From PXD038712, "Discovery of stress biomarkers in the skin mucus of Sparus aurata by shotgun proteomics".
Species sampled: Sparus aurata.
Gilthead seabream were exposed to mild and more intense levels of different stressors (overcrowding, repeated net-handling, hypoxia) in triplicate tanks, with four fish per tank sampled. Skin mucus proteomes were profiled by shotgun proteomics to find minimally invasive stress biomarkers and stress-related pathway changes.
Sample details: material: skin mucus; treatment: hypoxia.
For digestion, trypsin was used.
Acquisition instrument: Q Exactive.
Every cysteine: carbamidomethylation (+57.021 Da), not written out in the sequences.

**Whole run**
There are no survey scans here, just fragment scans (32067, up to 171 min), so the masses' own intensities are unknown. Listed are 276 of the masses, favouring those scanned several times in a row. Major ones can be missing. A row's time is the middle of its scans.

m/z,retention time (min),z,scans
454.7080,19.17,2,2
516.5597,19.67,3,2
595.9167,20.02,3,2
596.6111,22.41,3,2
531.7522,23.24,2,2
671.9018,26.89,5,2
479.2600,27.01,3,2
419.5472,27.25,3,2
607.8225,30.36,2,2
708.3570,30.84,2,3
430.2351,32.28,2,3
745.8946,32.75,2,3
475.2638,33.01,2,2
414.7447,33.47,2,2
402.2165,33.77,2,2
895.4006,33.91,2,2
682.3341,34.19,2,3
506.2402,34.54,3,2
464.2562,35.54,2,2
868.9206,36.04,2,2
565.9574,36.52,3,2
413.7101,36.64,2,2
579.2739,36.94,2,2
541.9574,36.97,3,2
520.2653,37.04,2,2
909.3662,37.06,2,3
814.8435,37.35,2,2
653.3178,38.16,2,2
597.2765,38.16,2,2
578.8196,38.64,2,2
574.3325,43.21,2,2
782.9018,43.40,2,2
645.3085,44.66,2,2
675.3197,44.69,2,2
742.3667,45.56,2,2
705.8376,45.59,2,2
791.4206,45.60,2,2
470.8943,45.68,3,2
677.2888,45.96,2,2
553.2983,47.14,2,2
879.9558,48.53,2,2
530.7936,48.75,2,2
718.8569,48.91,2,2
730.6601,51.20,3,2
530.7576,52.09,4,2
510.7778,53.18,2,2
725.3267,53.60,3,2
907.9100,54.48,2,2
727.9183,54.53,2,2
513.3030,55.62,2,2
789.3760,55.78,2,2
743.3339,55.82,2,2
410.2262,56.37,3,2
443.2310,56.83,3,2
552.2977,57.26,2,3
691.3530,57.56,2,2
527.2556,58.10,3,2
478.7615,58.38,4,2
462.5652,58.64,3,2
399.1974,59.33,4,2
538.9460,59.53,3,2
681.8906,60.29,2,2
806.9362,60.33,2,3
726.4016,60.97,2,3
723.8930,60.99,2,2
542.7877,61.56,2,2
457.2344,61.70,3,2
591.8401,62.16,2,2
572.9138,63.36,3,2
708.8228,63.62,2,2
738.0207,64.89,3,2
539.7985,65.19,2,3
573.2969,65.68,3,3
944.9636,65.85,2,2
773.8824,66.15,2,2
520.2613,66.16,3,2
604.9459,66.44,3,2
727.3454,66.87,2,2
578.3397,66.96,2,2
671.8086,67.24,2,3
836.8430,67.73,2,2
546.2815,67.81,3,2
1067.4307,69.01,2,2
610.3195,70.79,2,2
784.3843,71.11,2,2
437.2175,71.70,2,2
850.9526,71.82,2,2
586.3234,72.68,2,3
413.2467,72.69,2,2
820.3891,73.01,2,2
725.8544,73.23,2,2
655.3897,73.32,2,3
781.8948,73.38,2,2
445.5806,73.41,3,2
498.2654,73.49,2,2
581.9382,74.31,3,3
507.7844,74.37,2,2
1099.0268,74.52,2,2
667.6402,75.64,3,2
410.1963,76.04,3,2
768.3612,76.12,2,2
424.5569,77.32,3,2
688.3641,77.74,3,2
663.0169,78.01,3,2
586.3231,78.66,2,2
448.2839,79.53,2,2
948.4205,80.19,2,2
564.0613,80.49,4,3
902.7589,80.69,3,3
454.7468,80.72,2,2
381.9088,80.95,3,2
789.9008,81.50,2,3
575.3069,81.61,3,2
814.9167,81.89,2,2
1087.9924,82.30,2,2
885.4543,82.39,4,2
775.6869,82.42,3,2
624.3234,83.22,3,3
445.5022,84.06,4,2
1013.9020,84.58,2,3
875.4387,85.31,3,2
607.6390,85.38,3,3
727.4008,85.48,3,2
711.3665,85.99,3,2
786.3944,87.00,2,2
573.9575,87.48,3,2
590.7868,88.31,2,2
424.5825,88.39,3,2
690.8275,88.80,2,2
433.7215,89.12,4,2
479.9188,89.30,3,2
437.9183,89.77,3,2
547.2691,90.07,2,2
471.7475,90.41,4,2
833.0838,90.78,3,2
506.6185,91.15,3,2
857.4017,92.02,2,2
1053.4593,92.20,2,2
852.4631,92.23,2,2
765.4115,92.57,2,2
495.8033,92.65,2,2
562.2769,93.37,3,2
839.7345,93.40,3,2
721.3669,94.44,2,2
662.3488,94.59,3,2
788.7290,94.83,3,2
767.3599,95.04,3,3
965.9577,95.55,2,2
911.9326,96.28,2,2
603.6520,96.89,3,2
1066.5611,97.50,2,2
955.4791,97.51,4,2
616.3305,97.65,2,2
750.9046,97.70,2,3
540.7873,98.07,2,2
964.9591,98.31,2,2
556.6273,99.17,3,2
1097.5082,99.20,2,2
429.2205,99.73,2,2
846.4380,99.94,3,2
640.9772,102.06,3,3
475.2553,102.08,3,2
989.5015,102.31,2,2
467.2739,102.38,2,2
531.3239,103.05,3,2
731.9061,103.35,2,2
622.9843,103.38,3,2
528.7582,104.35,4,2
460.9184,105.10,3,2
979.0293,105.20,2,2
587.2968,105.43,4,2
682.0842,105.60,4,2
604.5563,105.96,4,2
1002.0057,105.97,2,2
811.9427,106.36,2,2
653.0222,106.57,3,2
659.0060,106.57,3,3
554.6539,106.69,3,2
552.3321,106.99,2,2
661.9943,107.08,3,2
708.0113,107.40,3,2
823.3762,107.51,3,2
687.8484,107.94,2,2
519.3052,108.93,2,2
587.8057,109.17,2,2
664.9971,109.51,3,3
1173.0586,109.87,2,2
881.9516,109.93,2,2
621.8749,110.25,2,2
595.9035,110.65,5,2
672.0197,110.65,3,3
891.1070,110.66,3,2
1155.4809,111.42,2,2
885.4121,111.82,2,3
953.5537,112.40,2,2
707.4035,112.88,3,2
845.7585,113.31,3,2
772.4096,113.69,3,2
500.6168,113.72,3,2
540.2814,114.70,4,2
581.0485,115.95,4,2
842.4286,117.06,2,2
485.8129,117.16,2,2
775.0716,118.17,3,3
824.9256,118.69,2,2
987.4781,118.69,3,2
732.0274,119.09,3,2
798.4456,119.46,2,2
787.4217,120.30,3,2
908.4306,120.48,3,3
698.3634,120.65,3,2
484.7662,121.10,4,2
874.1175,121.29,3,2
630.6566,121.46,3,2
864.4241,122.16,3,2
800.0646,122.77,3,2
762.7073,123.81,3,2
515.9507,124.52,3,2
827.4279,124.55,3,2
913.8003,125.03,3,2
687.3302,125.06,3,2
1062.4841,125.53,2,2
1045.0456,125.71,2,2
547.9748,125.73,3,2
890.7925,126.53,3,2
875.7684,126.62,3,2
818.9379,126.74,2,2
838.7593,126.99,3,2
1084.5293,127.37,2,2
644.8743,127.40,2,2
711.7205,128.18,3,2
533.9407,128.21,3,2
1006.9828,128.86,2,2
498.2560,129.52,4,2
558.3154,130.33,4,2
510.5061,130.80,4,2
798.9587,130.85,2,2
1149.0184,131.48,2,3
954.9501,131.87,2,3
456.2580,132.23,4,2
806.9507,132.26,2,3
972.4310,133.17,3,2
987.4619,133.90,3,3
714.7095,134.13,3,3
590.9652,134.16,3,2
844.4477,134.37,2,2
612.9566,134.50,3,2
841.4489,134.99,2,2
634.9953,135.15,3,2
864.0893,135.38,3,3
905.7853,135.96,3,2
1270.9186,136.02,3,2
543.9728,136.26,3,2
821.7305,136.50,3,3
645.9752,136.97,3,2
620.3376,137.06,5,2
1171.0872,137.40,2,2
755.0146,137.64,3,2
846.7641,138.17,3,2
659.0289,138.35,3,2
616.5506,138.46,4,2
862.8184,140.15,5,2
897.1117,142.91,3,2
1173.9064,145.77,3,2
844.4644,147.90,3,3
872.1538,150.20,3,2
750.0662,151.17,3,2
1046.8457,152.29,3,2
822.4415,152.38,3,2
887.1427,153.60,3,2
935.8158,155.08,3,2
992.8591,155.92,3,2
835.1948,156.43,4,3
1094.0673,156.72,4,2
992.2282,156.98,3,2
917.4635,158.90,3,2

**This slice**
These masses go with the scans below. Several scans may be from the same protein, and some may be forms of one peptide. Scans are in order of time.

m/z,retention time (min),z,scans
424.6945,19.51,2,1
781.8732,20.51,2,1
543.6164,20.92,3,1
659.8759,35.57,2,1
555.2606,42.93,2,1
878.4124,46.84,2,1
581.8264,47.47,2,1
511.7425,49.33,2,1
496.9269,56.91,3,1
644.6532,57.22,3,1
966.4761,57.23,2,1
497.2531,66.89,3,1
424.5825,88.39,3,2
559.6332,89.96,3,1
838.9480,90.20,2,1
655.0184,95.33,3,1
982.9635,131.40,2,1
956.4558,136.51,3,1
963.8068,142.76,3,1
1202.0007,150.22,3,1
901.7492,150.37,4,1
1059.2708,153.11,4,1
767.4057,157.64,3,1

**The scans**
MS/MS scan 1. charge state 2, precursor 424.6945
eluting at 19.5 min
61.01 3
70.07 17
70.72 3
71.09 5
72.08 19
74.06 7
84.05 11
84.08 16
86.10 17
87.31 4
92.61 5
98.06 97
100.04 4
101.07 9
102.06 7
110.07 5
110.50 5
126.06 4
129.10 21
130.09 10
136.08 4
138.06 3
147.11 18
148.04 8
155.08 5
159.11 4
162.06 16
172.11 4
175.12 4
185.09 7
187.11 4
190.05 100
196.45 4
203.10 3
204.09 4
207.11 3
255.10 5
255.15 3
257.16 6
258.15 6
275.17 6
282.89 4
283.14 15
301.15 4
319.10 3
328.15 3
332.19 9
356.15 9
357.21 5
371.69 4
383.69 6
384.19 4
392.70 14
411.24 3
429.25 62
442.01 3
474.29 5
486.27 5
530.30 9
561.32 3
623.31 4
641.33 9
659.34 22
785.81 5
Proposed peptides: {"[Acetyl]-M[Oxidation]ETPGQK": "confident, 99%"}
Source protein: Lamin A (LMNA, A0A671W445)
Ions assigned: y1 147.11; y2 275.17; y3 332.19; y4 429.25; y5 530.30; y6 659.34; b1 190.05; b2 319.10; y1-H2O 129.10; y1-NH3 130.09; y2-H2O 257.16; y2-NH3 258.15; y4-H2O 411.24; y6-H2O 641.33; b2-CH4SO 255.10; b3-CH4SO 356.15; a1 162.06; parent-CH4SO(2+) 392.70; internal PG 155.08; internal PGQ 283.14; internal ETP 328.15; internal TPGQ 384.19; Imm-P 70.07; Imm-T 74.06; Imm-E-H2O 84.05; Imm-K-NH3 84.08; Imm-Q 101.07; Imm-E 102.06

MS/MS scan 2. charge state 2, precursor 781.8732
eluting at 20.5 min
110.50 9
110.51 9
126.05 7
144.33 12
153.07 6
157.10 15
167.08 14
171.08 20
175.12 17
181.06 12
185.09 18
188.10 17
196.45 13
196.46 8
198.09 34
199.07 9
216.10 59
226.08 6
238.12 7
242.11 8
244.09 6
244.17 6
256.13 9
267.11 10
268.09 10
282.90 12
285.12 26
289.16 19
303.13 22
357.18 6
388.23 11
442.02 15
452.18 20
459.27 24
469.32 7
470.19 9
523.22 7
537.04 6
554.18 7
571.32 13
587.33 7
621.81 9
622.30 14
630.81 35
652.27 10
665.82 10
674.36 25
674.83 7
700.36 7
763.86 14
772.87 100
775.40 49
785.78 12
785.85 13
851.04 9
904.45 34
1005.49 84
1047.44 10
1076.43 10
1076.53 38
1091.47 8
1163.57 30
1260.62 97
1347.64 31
Proposed peptides: {"QSSPSATETSQAVNR": "confident, 99%"}
Source protein: non-specific serine/threonine protein kinase (LOC115587370, A0A671Y7C9)
Ions assigned: y1 175.12; y2 289.16; y3 388.23; y4 459.27; y5 587.33; y6 674.36; y7 775.40; y8 904.45; y9 1005.49; y10 1076.53; y11 1163.57; y12 1260.62; y12(2+) 630.81; y13 1347.64; b2 216.10; b3 303.13; y12-H2O(2+) 621.81; y12-NH3(2+) 622.30; b2-H2O 198.09; b2-NH3 199.07; b3-H2O 285.12; b5-NH3 470.19; a2 188.10; parent-H2O(2+) 772.87; internal SP-CO 157.10; internal SP-H2O 167.08; internal SP 185.09; internal PSA-H2O 238.12; internal PSA 256.13; internal PSAT 357.18

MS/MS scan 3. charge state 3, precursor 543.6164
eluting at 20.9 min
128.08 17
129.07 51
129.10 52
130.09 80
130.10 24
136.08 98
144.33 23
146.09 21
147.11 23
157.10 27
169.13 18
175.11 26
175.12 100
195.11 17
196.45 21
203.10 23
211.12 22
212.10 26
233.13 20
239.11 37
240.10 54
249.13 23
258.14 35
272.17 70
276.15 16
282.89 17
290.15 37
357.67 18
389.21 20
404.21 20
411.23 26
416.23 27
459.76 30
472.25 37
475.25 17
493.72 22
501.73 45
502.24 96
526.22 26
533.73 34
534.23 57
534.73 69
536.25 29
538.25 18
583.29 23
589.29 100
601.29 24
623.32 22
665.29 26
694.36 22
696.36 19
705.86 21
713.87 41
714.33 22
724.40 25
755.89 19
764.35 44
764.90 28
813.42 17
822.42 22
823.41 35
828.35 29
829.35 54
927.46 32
Proposed peptides: {"TTGRVPSNNINAQEK": "confident, 99%"}
Source protein: La ribonucleoprotein 1B (larp1b, A0A671XEP1)
Ions assigned: y1 147.11; y2 276.15; y3 404.21; y4 475.25; y5 589.29; y13(2+) 713.87; b2 203.10; b4 416.23; b8 813.42; b9 927.46; y1-H2O 129.10; y1-NH3 130.09; y2-H2O 258.14; y14-NH3(2+) 755.89; a2 175.11

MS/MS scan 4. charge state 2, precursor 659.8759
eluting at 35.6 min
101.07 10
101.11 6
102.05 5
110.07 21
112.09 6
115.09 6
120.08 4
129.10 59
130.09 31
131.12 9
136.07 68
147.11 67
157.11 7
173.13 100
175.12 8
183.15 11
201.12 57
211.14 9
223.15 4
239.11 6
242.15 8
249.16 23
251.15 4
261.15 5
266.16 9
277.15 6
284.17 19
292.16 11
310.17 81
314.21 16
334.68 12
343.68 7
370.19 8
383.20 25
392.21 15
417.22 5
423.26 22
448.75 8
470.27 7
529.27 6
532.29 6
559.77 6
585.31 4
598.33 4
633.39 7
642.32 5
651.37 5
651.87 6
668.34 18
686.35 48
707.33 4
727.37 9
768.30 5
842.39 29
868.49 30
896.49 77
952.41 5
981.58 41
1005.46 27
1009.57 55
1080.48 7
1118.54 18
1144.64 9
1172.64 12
Proposed peptides: {"RQVGSGTPIIYK": "confident, 99%"}
Source protein: Lamin A (LMNA, A0A671W445)
Ions assigned: y1 147.11; y2 310.17; y3 423.26; y5 633.39; b6 585.31; b7 686.35; b7(2+) 343.68; b8(2+) 392.21; b9 896.49; b9(2+) 448.75; b10 1009.57; b11 1172.64; y1-H2O 129.10; y1-NH3 130.09; y2-H2O 292.16; b7-H2O 668.34; b7-H2O(2+) 334.68; b8-H2O(2+) 383.20; a9 868.49; a10 981.58; a11 1144.64; internal PI-CO 183.15; internal PI 211.14; internal IY-CO 249.16; internal IY 277.15; Imm-Q 101.07; Imm-K 101.11; Imm-R-NH3 112.09; Imm-Y 136.07
Looks chimeric with: SILYDEQSVHK (2+, m/z 659.84): b2 201.12; y2 284.17; b3 314.21; y4 470.27; y5 598.33; y6 727.37; y7 842.39; y8 1005.46; y9 1118.54

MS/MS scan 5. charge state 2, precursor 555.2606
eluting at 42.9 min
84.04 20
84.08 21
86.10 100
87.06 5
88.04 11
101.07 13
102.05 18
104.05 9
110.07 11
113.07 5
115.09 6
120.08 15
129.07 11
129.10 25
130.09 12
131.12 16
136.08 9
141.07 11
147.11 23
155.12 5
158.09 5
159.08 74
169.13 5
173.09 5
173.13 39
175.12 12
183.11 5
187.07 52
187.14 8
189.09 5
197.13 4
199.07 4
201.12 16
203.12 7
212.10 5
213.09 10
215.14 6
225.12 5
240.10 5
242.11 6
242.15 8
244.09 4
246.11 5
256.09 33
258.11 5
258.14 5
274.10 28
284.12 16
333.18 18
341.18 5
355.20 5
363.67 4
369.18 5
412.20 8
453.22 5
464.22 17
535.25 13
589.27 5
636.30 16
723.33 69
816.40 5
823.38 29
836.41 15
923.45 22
Proposed peptides: {"DASLSTAMGEK": "confident, 99%"}
Source protein: Lamin A (LMNA, A0A671W445)
Ions assigned: y1 147.11; y3 333.18; y4 464.22; y5 535.25; y6 636.30; y7 723.33; y8 836.41; y9 923.45; b2 187.07; b3 274.10; y1-H2O 129.10; y1-NH3 130.09; y2-H2O 258.14; y9-H2O(2+) 453.22; b3-H2O 256.09; b4-H2O 369.18; a1 88.04; a2 159.08; a3 246.11; internal TA 173.09; internal SL-CO 173.13; internal SL-H2O 183.11; internal ST 189.09; internal SL 201.12; Imm-E-H2O 84.04; Imm-K-NH3 84.08; Imm-L/I 86.10; Imm-E 102.05; Imm-M 104.05

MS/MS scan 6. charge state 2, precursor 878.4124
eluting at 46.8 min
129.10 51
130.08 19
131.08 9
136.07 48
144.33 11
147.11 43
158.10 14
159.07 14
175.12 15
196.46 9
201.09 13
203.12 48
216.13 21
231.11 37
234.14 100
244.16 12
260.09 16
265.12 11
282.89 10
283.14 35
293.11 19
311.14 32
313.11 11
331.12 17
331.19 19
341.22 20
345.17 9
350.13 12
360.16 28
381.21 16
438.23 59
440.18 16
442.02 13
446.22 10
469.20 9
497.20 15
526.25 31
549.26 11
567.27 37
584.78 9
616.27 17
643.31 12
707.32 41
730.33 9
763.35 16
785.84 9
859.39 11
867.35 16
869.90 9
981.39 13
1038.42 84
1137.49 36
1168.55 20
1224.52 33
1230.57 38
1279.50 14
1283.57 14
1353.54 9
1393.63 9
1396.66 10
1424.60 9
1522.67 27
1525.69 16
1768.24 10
Proposed peptides: {"MVELDSGRQVDYESK": "confident, 99%"}
Source protein: Lamin A (LMNA, A0A671W445)
Ions assigned: y1 147.11; y2 234.14; y4 526.25; y10 1168.55; y10(2+) 584.78; y11 1283.57; y12 1396.66; y13 1525.69; y13(2+) 763.35; b2 231.11; b3 360.16; b11 1230.57; b12 1393.63; b13 1522.67; y1-H2O 129.10; y1-NH3 130.08; y2-H2O 216.13; y3-H2O 345.17; a2 203.12; parent-NH3(2+) 869.90; internal DSG 260.09; Imm-Y 136.07
Looks chimeric with: ASGDAESVGNCPFCQR (2+, m/z 877.86): b2 159.07; y1 175.12; b4 331.12; y5 707.32; y6 867.35; y7 981.39; y8 1038.42; y9 1137.49; y10 1224.52; y12 1424.60

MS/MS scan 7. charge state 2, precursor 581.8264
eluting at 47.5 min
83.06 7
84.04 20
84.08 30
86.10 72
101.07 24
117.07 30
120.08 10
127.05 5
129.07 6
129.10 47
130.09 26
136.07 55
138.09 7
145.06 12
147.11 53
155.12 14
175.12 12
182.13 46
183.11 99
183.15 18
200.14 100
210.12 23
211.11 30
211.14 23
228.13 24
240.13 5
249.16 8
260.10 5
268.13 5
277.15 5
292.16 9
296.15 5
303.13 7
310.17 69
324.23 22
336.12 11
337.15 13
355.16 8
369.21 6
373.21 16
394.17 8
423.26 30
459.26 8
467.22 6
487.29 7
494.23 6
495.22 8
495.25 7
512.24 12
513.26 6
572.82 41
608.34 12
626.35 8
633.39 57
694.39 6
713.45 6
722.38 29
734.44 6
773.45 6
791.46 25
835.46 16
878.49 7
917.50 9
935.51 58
Against scan 4, the neutral mass is about 156.10 Da lighter. Shared peaks include that scan's y1, y2, y3 and y5.
Proposed peptides: {"QVGSGTPIIYK": "confident, 99%"}
Source protein: Lamin A (LMNA, A0A671W445)
Ions assigned: y1 147.11; y2 310.17; y3 423.26; y5 633.39; y6 734.44; y7 791.46; y8 878.49; y9 935.51; b2 228.13; y1-H2O 129.10; y1-NH3 130.09; y2-H2O 292.16; y7-H2O 773.45; y9-H2O 917.50; y9-H2O(2+) 459.26; b2-H2O 210.12; b2-NH3 211.11; b3-NH3 268.13; b4-NH3 355.16; b6-H2O 512.24; b8-H2O 722.38; b9-H2O 835.46; a1 101.07; a2 200.14; parent-H2O(2+) 572.82; internal GS-CO 117.07; internal GS-H2O 127.05; internal GS 145.06; internal PI-CO 183.15; internal PI 211.14; internal IY-CO 249.16; internal IY 277.15; internal GSGT 303.13; internal PII 324.23; internal GTPI 369.21; internal PIIY 487.29; Imm-Q-NH3 84.04; Imm-K-NH3 84.08; Imm-L/I 86.10; Imm-Y 136.07

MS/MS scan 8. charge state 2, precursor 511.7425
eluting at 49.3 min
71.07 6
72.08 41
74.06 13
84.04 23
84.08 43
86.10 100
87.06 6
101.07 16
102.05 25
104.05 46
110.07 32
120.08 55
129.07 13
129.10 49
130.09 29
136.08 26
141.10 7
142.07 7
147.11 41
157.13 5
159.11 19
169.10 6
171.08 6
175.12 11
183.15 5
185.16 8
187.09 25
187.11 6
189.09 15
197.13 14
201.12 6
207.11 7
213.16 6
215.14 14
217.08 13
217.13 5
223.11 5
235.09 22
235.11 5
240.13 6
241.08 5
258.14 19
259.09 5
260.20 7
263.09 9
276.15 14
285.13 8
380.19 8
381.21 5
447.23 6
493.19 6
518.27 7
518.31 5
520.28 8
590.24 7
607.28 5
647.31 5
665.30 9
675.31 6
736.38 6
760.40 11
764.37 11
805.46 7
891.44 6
Proposed peptides: {"MMLEHFSK": "confident, 99%"}
Source protein: Glutathione S-transferase omega (GSTO1, A0A671WJM6)
Ions assigned: y1 147.11; y3 381.21; y4 518.27; y5 647.31; y6 760.40; y7 891.44; b2 263.09; y1-H2O 129.10; y1-NH3 130.09; a2 235.09; internal LEH 380.19; Imm-E-H2O 84.04; Imm-K-NH3 84.08; Imm-L/I 86.10; Imm-E 102.05; Imm-M 104.05; Imm-H 110.07; Imm-F 120.08

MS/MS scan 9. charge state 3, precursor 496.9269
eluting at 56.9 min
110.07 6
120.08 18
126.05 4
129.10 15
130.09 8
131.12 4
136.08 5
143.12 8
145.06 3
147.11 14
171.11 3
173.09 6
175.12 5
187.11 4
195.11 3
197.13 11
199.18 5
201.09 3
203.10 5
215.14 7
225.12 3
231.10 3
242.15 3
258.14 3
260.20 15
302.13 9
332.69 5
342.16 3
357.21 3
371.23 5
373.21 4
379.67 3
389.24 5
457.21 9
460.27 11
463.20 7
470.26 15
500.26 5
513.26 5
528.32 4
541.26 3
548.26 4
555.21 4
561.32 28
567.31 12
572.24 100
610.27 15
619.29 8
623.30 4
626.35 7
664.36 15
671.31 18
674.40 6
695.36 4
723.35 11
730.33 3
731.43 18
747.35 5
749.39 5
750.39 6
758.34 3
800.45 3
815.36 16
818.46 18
Proposed peptides: {"RNGEDVSGLTAELK": "confident, 99%"}
Source protein: Glutathione S-transferase omega (GSTO1, A0A671WJM6)
Ions assigned: y1 147.11; y2 260.20; y3 389.24; y4 460.27; y5 561.32; y6 674.40; y7 731.43; y8 818.46; b4 457.21; b5 572.24; b6 671.31; b7 758.34; b7(2+) 379.67; b8 815.36; y1-H2O 129.10; y1-NH3 130.09; y3-H2O 371.23; y7-H2O(2+) 357.21; y8-H2O 800.45; b5-NH3 555.21; internal GL-CO 143.12; internal SG 145.06; internal GL 171.11; internal TA 173.09; internal VS 187.11; internal LT-H2O 197.13; internal AE 201.09; internal LT 215.14; internal SGL 258.14; internal DVS 302.13

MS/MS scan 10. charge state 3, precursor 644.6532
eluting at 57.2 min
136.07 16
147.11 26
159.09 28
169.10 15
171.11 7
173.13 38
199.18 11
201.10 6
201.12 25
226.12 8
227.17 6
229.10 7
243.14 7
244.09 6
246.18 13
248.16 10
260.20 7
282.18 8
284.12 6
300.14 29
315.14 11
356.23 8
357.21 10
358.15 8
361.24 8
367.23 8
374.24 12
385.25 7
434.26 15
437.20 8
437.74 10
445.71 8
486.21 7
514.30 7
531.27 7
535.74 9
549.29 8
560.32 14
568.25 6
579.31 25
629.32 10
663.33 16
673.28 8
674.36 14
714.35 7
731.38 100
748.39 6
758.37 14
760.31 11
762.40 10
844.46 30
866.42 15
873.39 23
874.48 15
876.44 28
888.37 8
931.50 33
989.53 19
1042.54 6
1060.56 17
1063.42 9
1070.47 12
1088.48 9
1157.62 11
Proposed peptides: {"LSNKADEDQSLGNWQVK": "confident, 99%"}
Source protein: Lamin A (LMNA, A0A671W445)
Ions assigned: y1 147.11; y2 246.18; y3 374.24; y4 560.32; y5 674.36; y6 731.38; y7 844.46; y8 931.50; y15(2+) 866.42; b2 201.12; b5 514.30; b6 629.32; b7 758.37; b8 873.39; b8(2+) 437.20; b10 1088.48; y3-H2O 356.23; y3-NH3 357.21; y6-NH3 714.35; y9-NH3 1042.54; b10-H2O 1070.47; b10-H2O(2+) 535.74; a2 173.13; internal LG 171.11; internal NK 243.14; internal DQ 244.09; internal WQ 315.14; internal GNW 358.15; internal GNWQ 486.21; Imm-W 159.09

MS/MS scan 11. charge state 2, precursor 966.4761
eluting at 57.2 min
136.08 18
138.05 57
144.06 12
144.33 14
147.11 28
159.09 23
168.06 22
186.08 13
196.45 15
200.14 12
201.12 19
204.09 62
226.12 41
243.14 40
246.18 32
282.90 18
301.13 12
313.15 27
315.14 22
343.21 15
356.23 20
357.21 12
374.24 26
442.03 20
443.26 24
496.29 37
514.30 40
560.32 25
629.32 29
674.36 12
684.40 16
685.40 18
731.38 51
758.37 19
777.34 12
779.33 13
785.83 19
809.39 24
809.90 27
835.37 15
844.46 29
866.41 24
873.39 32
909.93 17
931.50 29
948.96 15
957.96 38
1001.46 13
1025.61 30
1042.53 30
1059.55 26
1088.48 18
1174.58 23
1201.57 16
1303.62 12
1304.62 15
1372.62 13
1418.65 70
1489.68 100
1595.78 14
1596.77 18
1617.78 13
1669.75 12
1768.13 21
Same neutral mass as scan 10, at another charge and at about the same time. Shared peaks include scan 10's y2, y3, y4, y5, y6, y7, y8 and y15(2+).
Proposed peptides: {"LSNKADEDQSLGNWQVK": "confident, 99%"}
Source protein: Lamin A (LMNA, A0A671W445)
Ions assigned: y1 147.11; y2 246.18; y3 374.24; y4 560.32; y5 674.36; y6 731.38; y7 844.46; y8 931.50; y9 1059.55; y10 1174.58; y11 1303.62; y12 1418.65; y13 1489.68; y14 1617.78; y14(2+) 809.39; y15(2+) 866.41; y16(2+) 909.93; b2 201.12; b4 443.26; b5 514.30; b6 629.32; b7 758.37; b8 873.39; b9 1001.46; b10 1088.48; b11 1201.57; b13 1372.62; y3-H2O 356.23; y3-NH3 357.21; y9-NH3 1042.53; b5-H2O 496.29; b15-NH3 1669.75; b15-NH3(2+) 835.37; parent-NH3(2+) 957.96; internal KA 200.14; internal NK 243.14; internal NW 301.13; internal WQ 315.14; Imm-W 159.09; y14(2+) M+1 809.90; y11 M+1 1304.62

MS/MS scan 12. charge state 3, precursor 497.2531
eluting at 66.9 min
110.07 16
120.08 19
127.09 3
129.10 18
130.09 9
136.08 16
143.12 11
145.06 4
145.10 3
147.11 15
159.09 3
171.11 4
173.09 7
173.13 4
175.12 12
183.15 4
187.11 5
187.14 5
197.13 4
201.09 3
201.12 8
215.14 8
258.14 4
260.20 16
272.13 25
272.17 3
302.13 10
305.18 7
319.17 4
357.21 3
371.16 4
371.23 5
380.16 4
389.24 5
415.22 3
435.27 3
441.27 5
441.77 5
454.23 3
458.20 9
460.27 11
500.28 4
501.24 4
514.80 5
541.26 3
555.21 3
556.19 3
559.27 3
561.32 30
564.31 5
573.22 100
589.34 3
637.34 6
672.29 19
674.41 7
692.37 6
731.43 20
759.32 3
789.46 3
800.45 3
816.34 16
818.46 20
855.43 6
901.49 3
Relative to scan 9, the neutral mass is about 0.98 Da heavier. The peaks in common include that scan's y1, y2, y3, y4, y5, y6, y7 and y8. Shifted by that mass, divided by the ion's charge: that scan's b4 to 458.20, b5 to 573.22, b6 to 672.29, b7 to 759.32, b7(2+) to 380.16.
Proposed peptides: {"RN[Deamidated]GEDVSGLTAELK": "probable, 90%"}
Source protein: Glutathione S-transferase omega (GSTO1, A0A671WJM6)
Ions assigned: y1 147.11; y2 260.20; y3 389.24; y4 460.27; y5 561.32; y6 674.41; y7 731.43; y8 818.46; b2 272.13; b4 458.20; b5 573.22; b6 672.29; b7 759.32; b7(2+) 380.16; b8 816.34; y1-H2O 129.10; y1-NH3 130.09; y3-H2O 371.23; y7-H2O(2+) 357.21; y8-H2O 800.45; b5-H2O 555.21; b5-NH3 556.19; b7-H2O(2+) 371.16; internal GL-CO 143.12; internal SG 145.06; internal TA-CO 145.10; internal GL 171.11; internal TA 173.09; internal VS 187.11; internal LT-CO 187.14; internal LT-H2O 197.13; internal AE 201.09; internal LT 215.14; internal SGL 258.14; internal DVS 302.13; internal LTAE 415.22

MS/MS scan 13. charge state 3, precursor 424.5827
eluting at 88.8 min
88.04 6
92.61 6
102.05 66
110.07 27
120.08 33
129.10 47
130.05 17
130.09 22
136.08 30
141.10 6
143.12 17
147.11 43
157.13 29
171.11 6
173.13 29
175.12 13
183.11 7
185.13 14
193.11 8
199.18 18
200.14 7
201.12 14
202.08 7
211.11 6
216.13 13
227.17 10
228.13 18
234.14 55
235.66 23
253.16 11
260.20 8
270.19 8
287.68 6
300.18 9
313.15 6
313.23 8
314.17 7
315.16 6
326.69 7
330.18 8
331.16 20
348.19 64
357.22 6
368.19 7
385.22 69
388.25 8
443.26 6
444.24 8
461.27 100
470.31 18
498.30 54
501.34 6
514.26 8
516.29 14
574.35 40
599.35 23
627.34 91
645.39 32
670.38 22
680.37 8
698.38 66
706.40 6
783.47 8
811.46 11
Proposed peptides: {"LRDLEALLNSK": "confident, 99%"}
Source protein: Lamin A (LMNA, A0A671W445)
Ions assigned: y1 147.11; y2 234.14; y3 348.19; y4 461.27; y5 574.35; y5(2+) 287.68; y6 645.39; b2 270.19; b3 385.22; b3(2+) 193.11; b4 498.30; b5 627.34; b5(2+) 314.17; b6 698.38; b7 811.46; y1-H2O 129.10; y1-NH3 130.09; y2-H2O 216.13; y3-H2O 330.18; y3-NH3 331.16; y4-H2O 443.26; y4-NH3 444.24; b2-NH3 253.16; b3-NH3 368.19; b6-H2O 680.37; a3 357.22; a4 470.31; a5 599.35; a6 670.38; a7 783.47; internal AL-CO 157.13; internal AL 185.13; internal LL-CO 199.18; internal LN-CO 200.14; internal NS 202.08; internal LL 227.17; internal LN 228.13; internal LNS 315.16; internal RDLE 514.26; Imm-D 88.04; Imm-E 102.05

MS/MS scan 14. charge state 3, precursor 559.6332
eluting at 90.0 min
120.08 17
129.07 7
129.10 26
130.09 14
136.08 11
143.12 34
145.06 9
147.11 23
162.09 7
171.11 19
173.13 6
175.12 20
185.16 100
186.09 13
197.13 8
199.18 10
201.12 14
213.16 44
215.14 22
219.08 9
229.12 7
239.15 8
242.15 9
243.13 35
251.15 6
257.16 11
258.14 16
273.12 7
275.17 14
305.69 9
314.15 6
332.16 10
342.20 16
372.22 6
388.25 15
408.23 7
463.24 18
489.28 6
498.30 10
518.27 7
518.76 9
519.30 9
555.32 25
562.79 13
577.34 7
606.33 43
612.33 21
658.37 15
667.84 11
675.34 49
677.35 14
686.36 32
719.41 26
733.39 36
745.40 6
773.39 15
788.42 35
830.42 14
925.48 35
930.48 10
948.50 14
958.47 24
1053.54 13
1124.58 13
Proposed peptides: {"VRLEGMSGQLSMLQK": "confident, 99%"}
Source protein: Lamin A (LMNA, A0A671W445)
Ions assigned: y1 147.11; y2 275.17; y3 388.25; y4 519.30; y5 606.33; y6 719.41; b4 498.30; b5 555.32; b6 686.36; b7 773.39; b8 830.42; b9 958.47; y1-H2O 129.10; y1-NH3 130.09; y2-H2O 257.16; y2-NH3 258.14; b2-NH3 239.15; b2-NH3(2+) 120.08; b10-H2O 1053.54; a6 658.37; a7 745.40; a9 930.48; internal SGQ 273.12; internal LSM-H2O 314.15; internal LSM 332.16

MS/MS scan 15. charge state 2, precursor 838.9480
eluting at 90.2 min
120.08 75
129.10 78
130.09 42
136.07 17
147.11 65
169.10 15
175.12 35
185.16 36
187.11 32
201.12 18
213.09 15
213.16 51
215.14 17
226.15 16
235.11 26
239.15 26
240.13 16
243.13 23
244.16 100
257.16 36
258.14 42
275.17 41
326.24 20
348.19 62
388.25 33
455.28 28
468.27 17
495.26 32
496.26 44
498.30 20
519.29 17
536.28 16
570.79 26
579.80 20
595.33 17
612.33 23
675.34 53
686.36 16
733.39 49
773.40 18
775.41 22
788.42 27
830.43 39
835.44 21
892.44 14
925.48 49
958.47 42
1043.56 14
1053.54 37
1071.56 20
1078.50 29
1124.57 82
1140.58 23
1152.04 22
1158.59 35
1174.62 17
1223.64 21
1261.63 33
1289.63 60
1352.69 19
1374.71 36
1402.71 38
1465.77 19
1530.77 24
The same neutral mass as scan 14, in a different charge state and at about the same time. The peaks in common include scan 14's b4, b6, b7, b9, y1, y2, y3 and y4.
Proposed peptides: {"VRLEGMSGQLSMLQK": "confident, 99%"}
Source protein: Lamin A (LMNA, A0A671W445)
Ions assigned: y1 147.11; y2 275.17; y3 388.25; y4 519.29; y9(2+) 496.26; b4 498.30; b6 686.36; b7 773.40; b9 958.47; b10 1071.56; b10(2+) 536.28; b11 1158.59; b11(2+) 579.80; b12 1289.63; b13 1402.71; b14 1530.77; y1-H2O 129.10; y1-NH3 130.09; y2-H2O 257.16; y2-NH3 258.14; b2-NH3 239.15; b10-H2O 1053.54; b11-H2O 1140.58; b11-H2O(2+) 570.79; a10 1043.56; a12 1261.63; a13 1374.71

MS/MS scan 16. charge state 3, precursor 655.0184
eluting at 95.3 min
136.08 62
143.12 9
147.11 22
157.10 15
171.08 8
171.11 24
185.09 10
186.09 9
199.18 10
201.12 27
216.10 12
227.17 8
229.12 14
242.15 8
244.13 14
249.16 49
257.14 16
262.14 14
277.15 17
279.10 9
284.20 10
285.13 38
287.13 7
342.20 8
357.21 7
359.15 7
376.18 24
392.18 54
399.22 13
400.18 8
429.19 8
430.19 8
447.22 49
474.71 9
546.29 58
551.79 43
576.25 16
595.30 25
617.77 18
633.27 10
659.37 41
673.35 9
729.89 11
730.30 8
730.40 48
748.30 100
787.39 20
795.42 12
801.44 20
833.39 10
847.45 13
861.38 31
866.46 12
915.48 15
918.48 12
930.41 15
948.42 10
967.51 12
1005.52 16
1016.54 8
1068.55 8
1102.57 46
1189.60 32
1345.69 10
Proposed peptides: {"LYDILGVSPSASENELKK": "confident, 99%"}
Source protein: DnaJ homolog subfamily A member 2 (DNAJA2, A0A671VM37)
Ions assigned: y1 147.11; y7 847.45; y8 918.48; y9 1005.52; y10 1102.57; y10(2+) 551.79; y11 1189.60; y11(2+) 595.30; y13 1345.69; y13(2+) 673.35; y14(2+) 729.89; b2 277.15; b3 392.18; a2 249.16; internal GVS 244.13; internal ILG 284.20; internal DIL 342.20; internal LGVS 357.21; internal DILG 399.22; Imm-Y 136.08
Looks chimeric with: HFSGFGDISTNAAIVANDK (3+, m/z 655.32): y2 262.14; b2 285.13; y3 376.18; b4 429.19; y4 447.22; y5 546.29; b5 576.25; b6 633.27; y6 659.37; y7 730.40; b7 748.30; y8 801.44; b8 861.38; y9 915.48; b9 948.42; y10 1016.54

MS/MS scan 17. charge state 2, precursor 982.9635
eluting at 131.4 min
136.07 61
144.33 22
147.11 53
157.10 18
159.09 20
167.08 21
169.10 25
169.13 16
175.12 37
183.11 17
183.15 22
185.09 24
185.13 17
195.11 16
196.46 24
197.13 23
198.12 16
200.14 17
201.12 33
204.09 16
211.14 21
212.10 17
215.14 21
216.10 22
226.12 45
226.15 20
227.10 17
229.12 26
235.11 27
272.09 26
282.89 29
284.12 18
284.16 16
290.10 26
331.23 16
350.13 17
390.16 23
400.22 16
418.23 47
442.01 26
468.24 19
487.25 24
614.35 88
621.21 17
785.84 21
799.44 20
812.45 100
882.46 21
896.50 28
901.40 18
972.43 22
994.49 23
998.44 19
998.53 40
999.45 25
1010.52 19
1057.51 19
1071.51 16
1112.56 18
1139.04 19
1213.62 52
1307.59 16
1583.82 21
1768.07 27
Proposed peptides: {"SSDFSDITNWPTPGELAK": "probable, 90%"}
Source protein: La ribonucleoprotein 1B (larp1b, A0A671XEP1)
Ions assigned: y1 147.11; y3 331.23; y6 614.35; y8 812.45; y9 998.53; y10 1112.56; y11 1213.62; b3 290.10; y2-H2O 200.14; y2-NH3 201.12; b3-H2O 272.09; b6-H2O 621.21; internal PGE 284.12; internal SDF 350.13; internal PGELA 468.24; Imm-W 159.09

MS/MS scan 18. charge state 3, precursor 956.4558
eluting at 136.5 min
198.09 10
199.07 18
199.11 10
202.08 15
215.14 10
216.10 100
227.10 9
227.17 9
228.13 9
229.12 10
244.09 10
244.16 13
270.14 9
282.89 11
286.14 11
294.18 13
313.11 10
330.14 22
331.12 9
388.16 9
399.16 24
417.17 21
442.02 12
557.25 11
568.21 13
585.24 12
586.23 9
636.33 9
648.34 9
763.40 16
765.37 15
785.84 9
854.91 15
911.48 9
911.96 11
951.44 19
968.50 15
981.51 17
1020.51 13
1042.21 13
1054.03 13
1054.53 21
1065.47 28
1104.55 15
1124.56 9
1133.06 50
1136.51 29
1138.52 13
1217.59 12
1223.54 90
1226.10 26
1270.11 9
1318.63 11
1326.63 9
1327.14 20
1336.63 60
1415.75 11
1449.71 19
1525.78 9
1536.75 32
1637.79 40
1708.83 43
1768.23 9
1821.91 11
Proposed peptides: {"SQNSWGTGDLLATSLISANGEEMAMRK": "confident, 99%"}
Source protein: Lamin A (LMNA, A0A671W445)
Ions assigned: y5 636.33; y6 765.37; y8 951.44; y9 1065.47; y10 1136.51; y11 1223.54; y12 1336.63; y13 1449.71; y14 1536.75; y15 1637.79; y16 1708.83; y16(2+) 854.91; y17 1821.91; y20(2+) 1054.03; y21(2+) 1104.55; y22(2+) 1133.06; y23(2+) 1226.10; y25(2+) 1326.63; b2 216.10; b3 330.14; b4 417.17; y12-H2O 1318.63; y23-NH3(2+) 1217.59; b2-H2O 198.09; b2-NH3 199.07; b3-NH3 313.11; b4-H2O 399.16; b5-H2O 585.24; b5-NH3 586.23; internal NS 202.08; internal LL 227.17; internal DL 229.12; internal GDL 286.14; internal GTGD 331.12; internal NSW 388.16; y20(2+) M+1 1054.53; y25(2+) M+1 1327.14

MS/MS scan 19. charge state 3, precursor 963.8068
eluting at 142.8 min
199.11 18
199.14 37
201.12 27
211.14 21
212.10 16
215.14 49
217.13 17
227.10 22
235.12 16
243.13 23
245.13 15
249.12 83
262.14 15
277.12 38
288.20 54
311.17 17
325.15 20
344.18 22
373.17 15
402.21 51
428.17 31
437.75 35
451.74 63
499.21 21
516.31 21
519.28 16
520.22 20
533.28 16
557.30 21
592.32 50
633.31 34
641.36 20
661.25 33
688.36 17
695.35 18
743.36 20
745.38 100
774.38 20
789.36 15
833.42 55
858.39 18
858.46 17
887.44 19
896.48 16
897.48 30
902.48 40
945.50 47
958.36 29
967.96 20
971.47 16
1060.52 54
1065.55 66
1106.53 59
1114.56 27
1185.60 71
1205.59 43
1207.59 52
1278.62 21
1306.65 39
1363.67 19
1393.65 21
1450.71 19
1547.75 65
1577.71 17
Proposed peptides: {"FEPPIFHPN[Deamidated]VYPSGTVCLSILEEDK": "unlikely, 30%", "FEPPLFHPN[Deamidated]VYPSGTVCLSILEEDK": "unlikely, 30%", "FEPPIFHPNVYPSGTVCLSILEEDK selected as M+1": "unlikely, 20%"}
Source protein: SUMO-conjugating enzyme UBC9-like (LOC115575987, A0A671WLA1), if the peptide is right
Ions assigned (first sequence): y2 262.14; y4 520.22; y5 633.31; y7 833.42; y9 1106.53; y10 1205.59; y11 1306.65; y12 1363.67; y13 1450.71; y14 1547.75; y14(2+) 774.38; b2 277.12; b21(2+) 1185.60; y3-H2O 373.17; a2 249.12; internal PPIFH 592.32

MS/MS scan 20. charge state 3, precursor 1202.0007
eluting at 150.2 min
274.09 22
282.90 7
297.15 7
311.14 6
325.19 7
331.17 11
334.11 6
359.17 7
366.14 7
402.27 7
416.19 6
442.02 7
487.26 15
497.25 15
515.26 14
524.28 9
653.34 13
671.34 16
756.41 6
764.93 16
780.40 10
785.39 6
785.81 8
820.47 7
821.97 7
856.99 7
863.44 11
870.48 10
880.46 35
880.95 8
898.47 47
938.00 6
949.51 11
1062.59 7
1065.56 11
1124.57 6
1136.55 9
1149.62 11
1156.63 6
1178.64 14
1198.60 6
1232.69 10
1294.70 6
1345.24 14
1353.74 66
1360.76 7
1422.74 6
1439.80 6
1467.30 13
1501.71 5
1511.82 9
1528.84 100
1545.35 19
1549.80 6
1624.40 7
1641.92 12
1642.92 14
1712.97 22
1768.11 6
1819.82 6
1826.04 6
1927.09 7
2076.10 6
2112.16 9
Proposed peptides: {"GPGFGVGVGGIPGAGLQAGQTIALPAQGLIEFRDALAK": "probable, 90%"}
Source protein: Purine rich element binding protein B (PURB, A0A671X7F6)
Ions assigned: y4 402.27; y7 820.47; y8 949.51; y9 1062.59; y11 1232.69; y12 1360.76; y14 1528.84; y14(2+) 764.93; y15 1641.92; y16 1712.97; y16(2+) 856.99; y17 1826.04; y18 1927.09; y20 2112.16; y27(2+) 1353.74; y30(2+) 1467.30; y32(2+) 1545.35; b4 359.17; b5 416.19; b6 515.26; b8 671.34; b10 785.39; b11 898.47; b19 1549.80; b24 2076.10; y14-NH3 1511.82; y14-NH3(2+) 756.41; y27-NH3(2+) 1345.24; b6-H2O 497.25; b8-H2O 653.34; b11-H2O 880.46; a4 331.17; a6 487.26; a11 870.48; internal PAQ 297.15; internal GGIP 325.19; internal PGAGLQ 524.28; y15 M+1 1642.92

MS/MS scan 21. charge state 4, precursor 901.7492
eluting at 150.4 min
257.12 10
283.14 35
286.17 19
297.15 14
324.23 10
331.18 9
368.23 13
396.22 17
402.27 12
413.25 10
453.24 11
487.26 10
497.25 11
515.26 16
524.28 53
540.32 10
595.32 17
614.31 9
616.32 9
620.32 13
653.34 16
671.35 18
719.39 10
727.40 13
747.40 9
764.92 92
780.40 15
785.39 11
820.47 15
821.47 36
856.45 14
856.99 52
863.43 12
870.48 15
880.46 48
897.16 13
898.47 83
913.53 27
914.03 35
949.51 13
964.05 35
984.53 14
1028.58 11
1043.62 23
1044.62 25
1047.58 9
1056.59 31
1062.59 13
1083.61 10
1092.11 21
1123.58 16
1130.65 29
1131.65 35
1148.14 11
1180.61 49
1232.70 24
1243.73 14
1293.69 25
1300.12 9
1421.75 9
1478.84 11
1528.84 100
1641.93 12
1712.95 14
Same neutral mass as scan 20, in a different charge state and at about the same time. Recurring here: scan 20's y8, y9, y11, y14, y14(2+), y15, y16 and y16(2+).
Proposed peptides: {"GPGFGVGVGGIPGAGLQAGQTIALPAQGLIEFRDALAK": "confident, 98%"}
Source protein: Purine rich element binding protein B (PURB, A0A671X7F6)
Ions assigned: y4 402.27; y7 820.47; y8 949.51; y9 1062.59; y11 1232.70; y14 1528.84; y14(2+) 764.92; y15 1641.93; y15(2+) 821.47; y16 1712.95; y16(2+) 856.99; y17(2+) 913.53; y18(2+) 964.05; y20(2+) 1056.59; y21(2+) 1092.11; y26(3+) 870.48; b6 515.26; b8 671.35; b10 785.39; b11 898.47; b14 1123.58; b15 1180.61; b16 1293.69; b17 1421.75; y20-H2O(2+) 1047.58; b6-H2O 497.25; b8-H2O 653.34; b11-H2O 880.46; a6 487.26; internal QAG 257.12; internal PGAG 283.14; internal TIA 286.17; internal PAQ 297.15; internal PGAGL 396.22; internal PGAGLQ 524.28; y17(2+) M+1 914.03

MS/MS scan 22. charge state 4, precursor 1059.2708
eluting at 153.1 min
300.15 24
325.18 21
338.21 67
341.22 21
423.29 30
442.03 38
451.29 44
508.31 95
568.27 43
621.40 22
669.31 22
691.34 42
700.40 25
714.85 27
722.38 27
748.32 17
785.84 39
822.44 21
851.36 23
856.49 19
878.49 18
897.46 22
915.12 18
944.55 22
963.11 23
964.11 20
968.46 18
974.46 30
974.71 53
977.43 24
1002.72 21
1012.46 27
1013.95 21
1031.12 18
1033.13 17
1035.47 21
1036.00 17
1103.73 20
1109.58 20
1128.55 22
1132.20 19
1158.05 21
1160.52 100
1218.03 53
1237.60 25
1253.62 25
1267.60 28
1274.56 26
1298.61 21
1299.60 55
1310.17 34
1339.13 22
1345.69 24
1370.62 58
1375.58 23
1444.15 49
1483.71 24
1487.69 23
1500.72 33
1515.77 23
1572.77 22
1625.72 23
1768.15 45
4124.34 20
Proposed peptides: {"[Gln->pyro-Glu]-QILLGIQELLNEPNIQDPAQAEAYTIFCQDRTEYEK": "probable, 90%"}
Source protein: a variant or close relative of SUMO-conjugating enzyme UBC9-like (LOC115575987, A0A671WLA1)
Ions assigned: y5 669.31; y10 1375.58; y16(2+) 1012.46; y19(2+) 1160.52; y20(2+) 1218.03; y24(2+) 1444.15; y24(3+) 963.11; b3 338.21; b4 451.29; b5 508.31; b6 621.40; b8 878.49; a4 423.29; internal PNI 325.18; internal LLN 341.22; internal PNIQD 568.27

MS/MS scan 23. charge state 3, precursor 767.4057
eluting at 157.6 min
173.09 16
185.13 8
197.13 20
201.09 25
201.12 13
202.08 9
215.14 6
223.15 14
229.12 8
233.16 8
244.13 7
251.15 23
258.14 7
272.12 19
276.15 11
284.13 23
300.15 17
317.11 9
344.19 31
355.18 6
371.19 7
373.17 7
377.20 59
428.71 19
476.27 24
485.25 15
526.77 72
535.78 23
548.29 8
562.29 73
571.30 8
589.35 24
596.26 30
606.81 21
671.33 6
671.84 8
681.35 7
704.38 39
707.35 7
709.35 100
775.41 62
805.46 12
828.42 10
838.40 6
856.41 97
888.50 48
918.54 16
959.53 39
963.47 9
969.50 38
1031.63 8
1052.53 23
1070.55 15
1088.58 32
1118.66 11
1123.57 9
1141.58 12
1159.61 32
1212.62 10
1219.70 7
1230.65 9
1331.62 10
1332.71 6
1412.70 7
Proposed peptides: {"HISEEIFLTAAEALADLVTEK": "confident, 99%"}
Source protein: Malic enzyme (ME1, A0A671WGN2)
Ions assigned: y2 276.15; y3 377.20; y4 476.27; y5 589.35; y6 704.38; y7 775.41; y8 888.50; y9 959.53; y10 1088.58; y11 1159.61; y12 1230.65; b2 251.15; b5 596.26; b6 709.35; b6(2+) 355.18; b7 856.41; b7(2+) 428.71; b8 969.50; b8(2+) 485.25; b9 1070.55; b9(2+) 535.78; b10 1141.58; b11 1212.62; b11(2+) 606.81; b12(2+) 671.33; b13 1412.70; y2-H2O 258.14; b7-H2O 838.40; b9-H2O 1052.53; b9-H2O(2+) 526.77; b10-H2O 1123.57; b10-H2O(2+) 562.29; a2 223.15; a6 681.35; a7 828.42; internal TA 173.09; internal AL 185.13; internal LT-H2O 197.13; internal AE 201.09; internal IS 201.12; internal LT 215.14; internal DL 229.12; internal TAA 244.13; internal AAE 272.12; internal LAD 300.15; internal ALAD 371.19; internal TAAE 373.17; b12(2+) M+1 671.84

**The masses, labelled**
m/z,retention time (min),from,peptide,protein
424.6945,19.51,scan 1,[Acetyl]-M[Oxidation]ETPGQK,LMNA
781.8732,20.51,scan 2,QSSPSATETSQAVNR,non-specific serine/threonine protein kinase (A0A671Y7C9)
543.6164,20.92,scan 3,TTGRVPSNNINAQEK,larp1b
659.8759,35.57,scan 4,RQVGSGTPIIYK,LMNA
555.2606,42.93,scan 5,DASLSTAMGEK,LMNA
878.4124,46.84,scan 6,MVELDSGRQVDYESK,LMNA
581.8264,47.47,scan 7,QVGSGTPIIYK,LMNA
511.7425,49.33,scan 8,MMLEHFSK,GSTO1
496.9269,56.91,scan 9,RNGEDVSGLTAELK,GSTO1
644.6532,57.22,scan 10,LSNKADEDQSLGNWQVK,LMNA
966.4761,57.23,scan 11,LSNKADEDQSLGNWQVK,LMNA
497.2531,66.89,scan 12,RN[Deamidated]GEDVSGLTAELK,GSTO1
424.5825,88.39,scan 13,LRDLEALLNSK,LMNA
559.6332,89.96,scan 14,VRLEGMSGQLSMLQK,LMNA
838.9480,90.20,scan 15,VRLEGMSGQLSMLQK,LMNA
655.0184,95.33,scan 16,LYDILGVSPSASENELKK,DNAJA2
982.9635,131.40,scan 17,SSDFSDITNWPTPGELAK,larp1b
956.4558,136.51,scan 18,SQNSWGTGDLLATSLISANGEEMAMRK,LMNA
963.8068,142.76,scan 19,FEPPIFHPN[Deamidated]VYPSGTVCLSILEEDK (only a guess),"SUMO-conjugating enzyme UBC9-like (A0A671WLA1), if the peptide is right"
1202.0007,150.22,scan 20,GPGFGVGVGGIPGAGLQAGQTIALPAQGLIEFRDALAK,PURB
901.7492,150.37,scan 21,GPGFGVGVGGIPGAGLQAGQTIALPAQGLIEFRDALAK,PURB
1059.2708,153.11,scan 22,[Gln->pyro-Glu]-QILLGIQELLNEPNIQDPAQAEAYTIFCQDRTEYEK,a variant or close relative of SUMO-conjugating enzyme UBC9-like (A0A671WLA1)
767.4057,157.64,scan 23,HISEEIFLTAAEALADLVTEK,ME1

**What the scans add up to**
- Scans 1, 4, 5, 6, 7, 10, 11, 13, 14, 15 and 18: 9 peptides of Lamin A (LMNA, A0A671W445). These scans cover residues 1-7, 127-148, 219-233, 290-304, 480-508 and 542-568 of its 651 residues.
- Scans 3 and 17: 2 peptides of La ribonucleoprotein 1B (larp1b, A0A671XEP1). These scans cover residues 105-119 and 141-158 of its 1107 residues.
- Scans 8, 9 and 12: 2 peptides of Glutathione S-transferase omega (GSTO1, A0A671WJM6). These scans cover residues 113-120 and 133-146 of its 239 residues.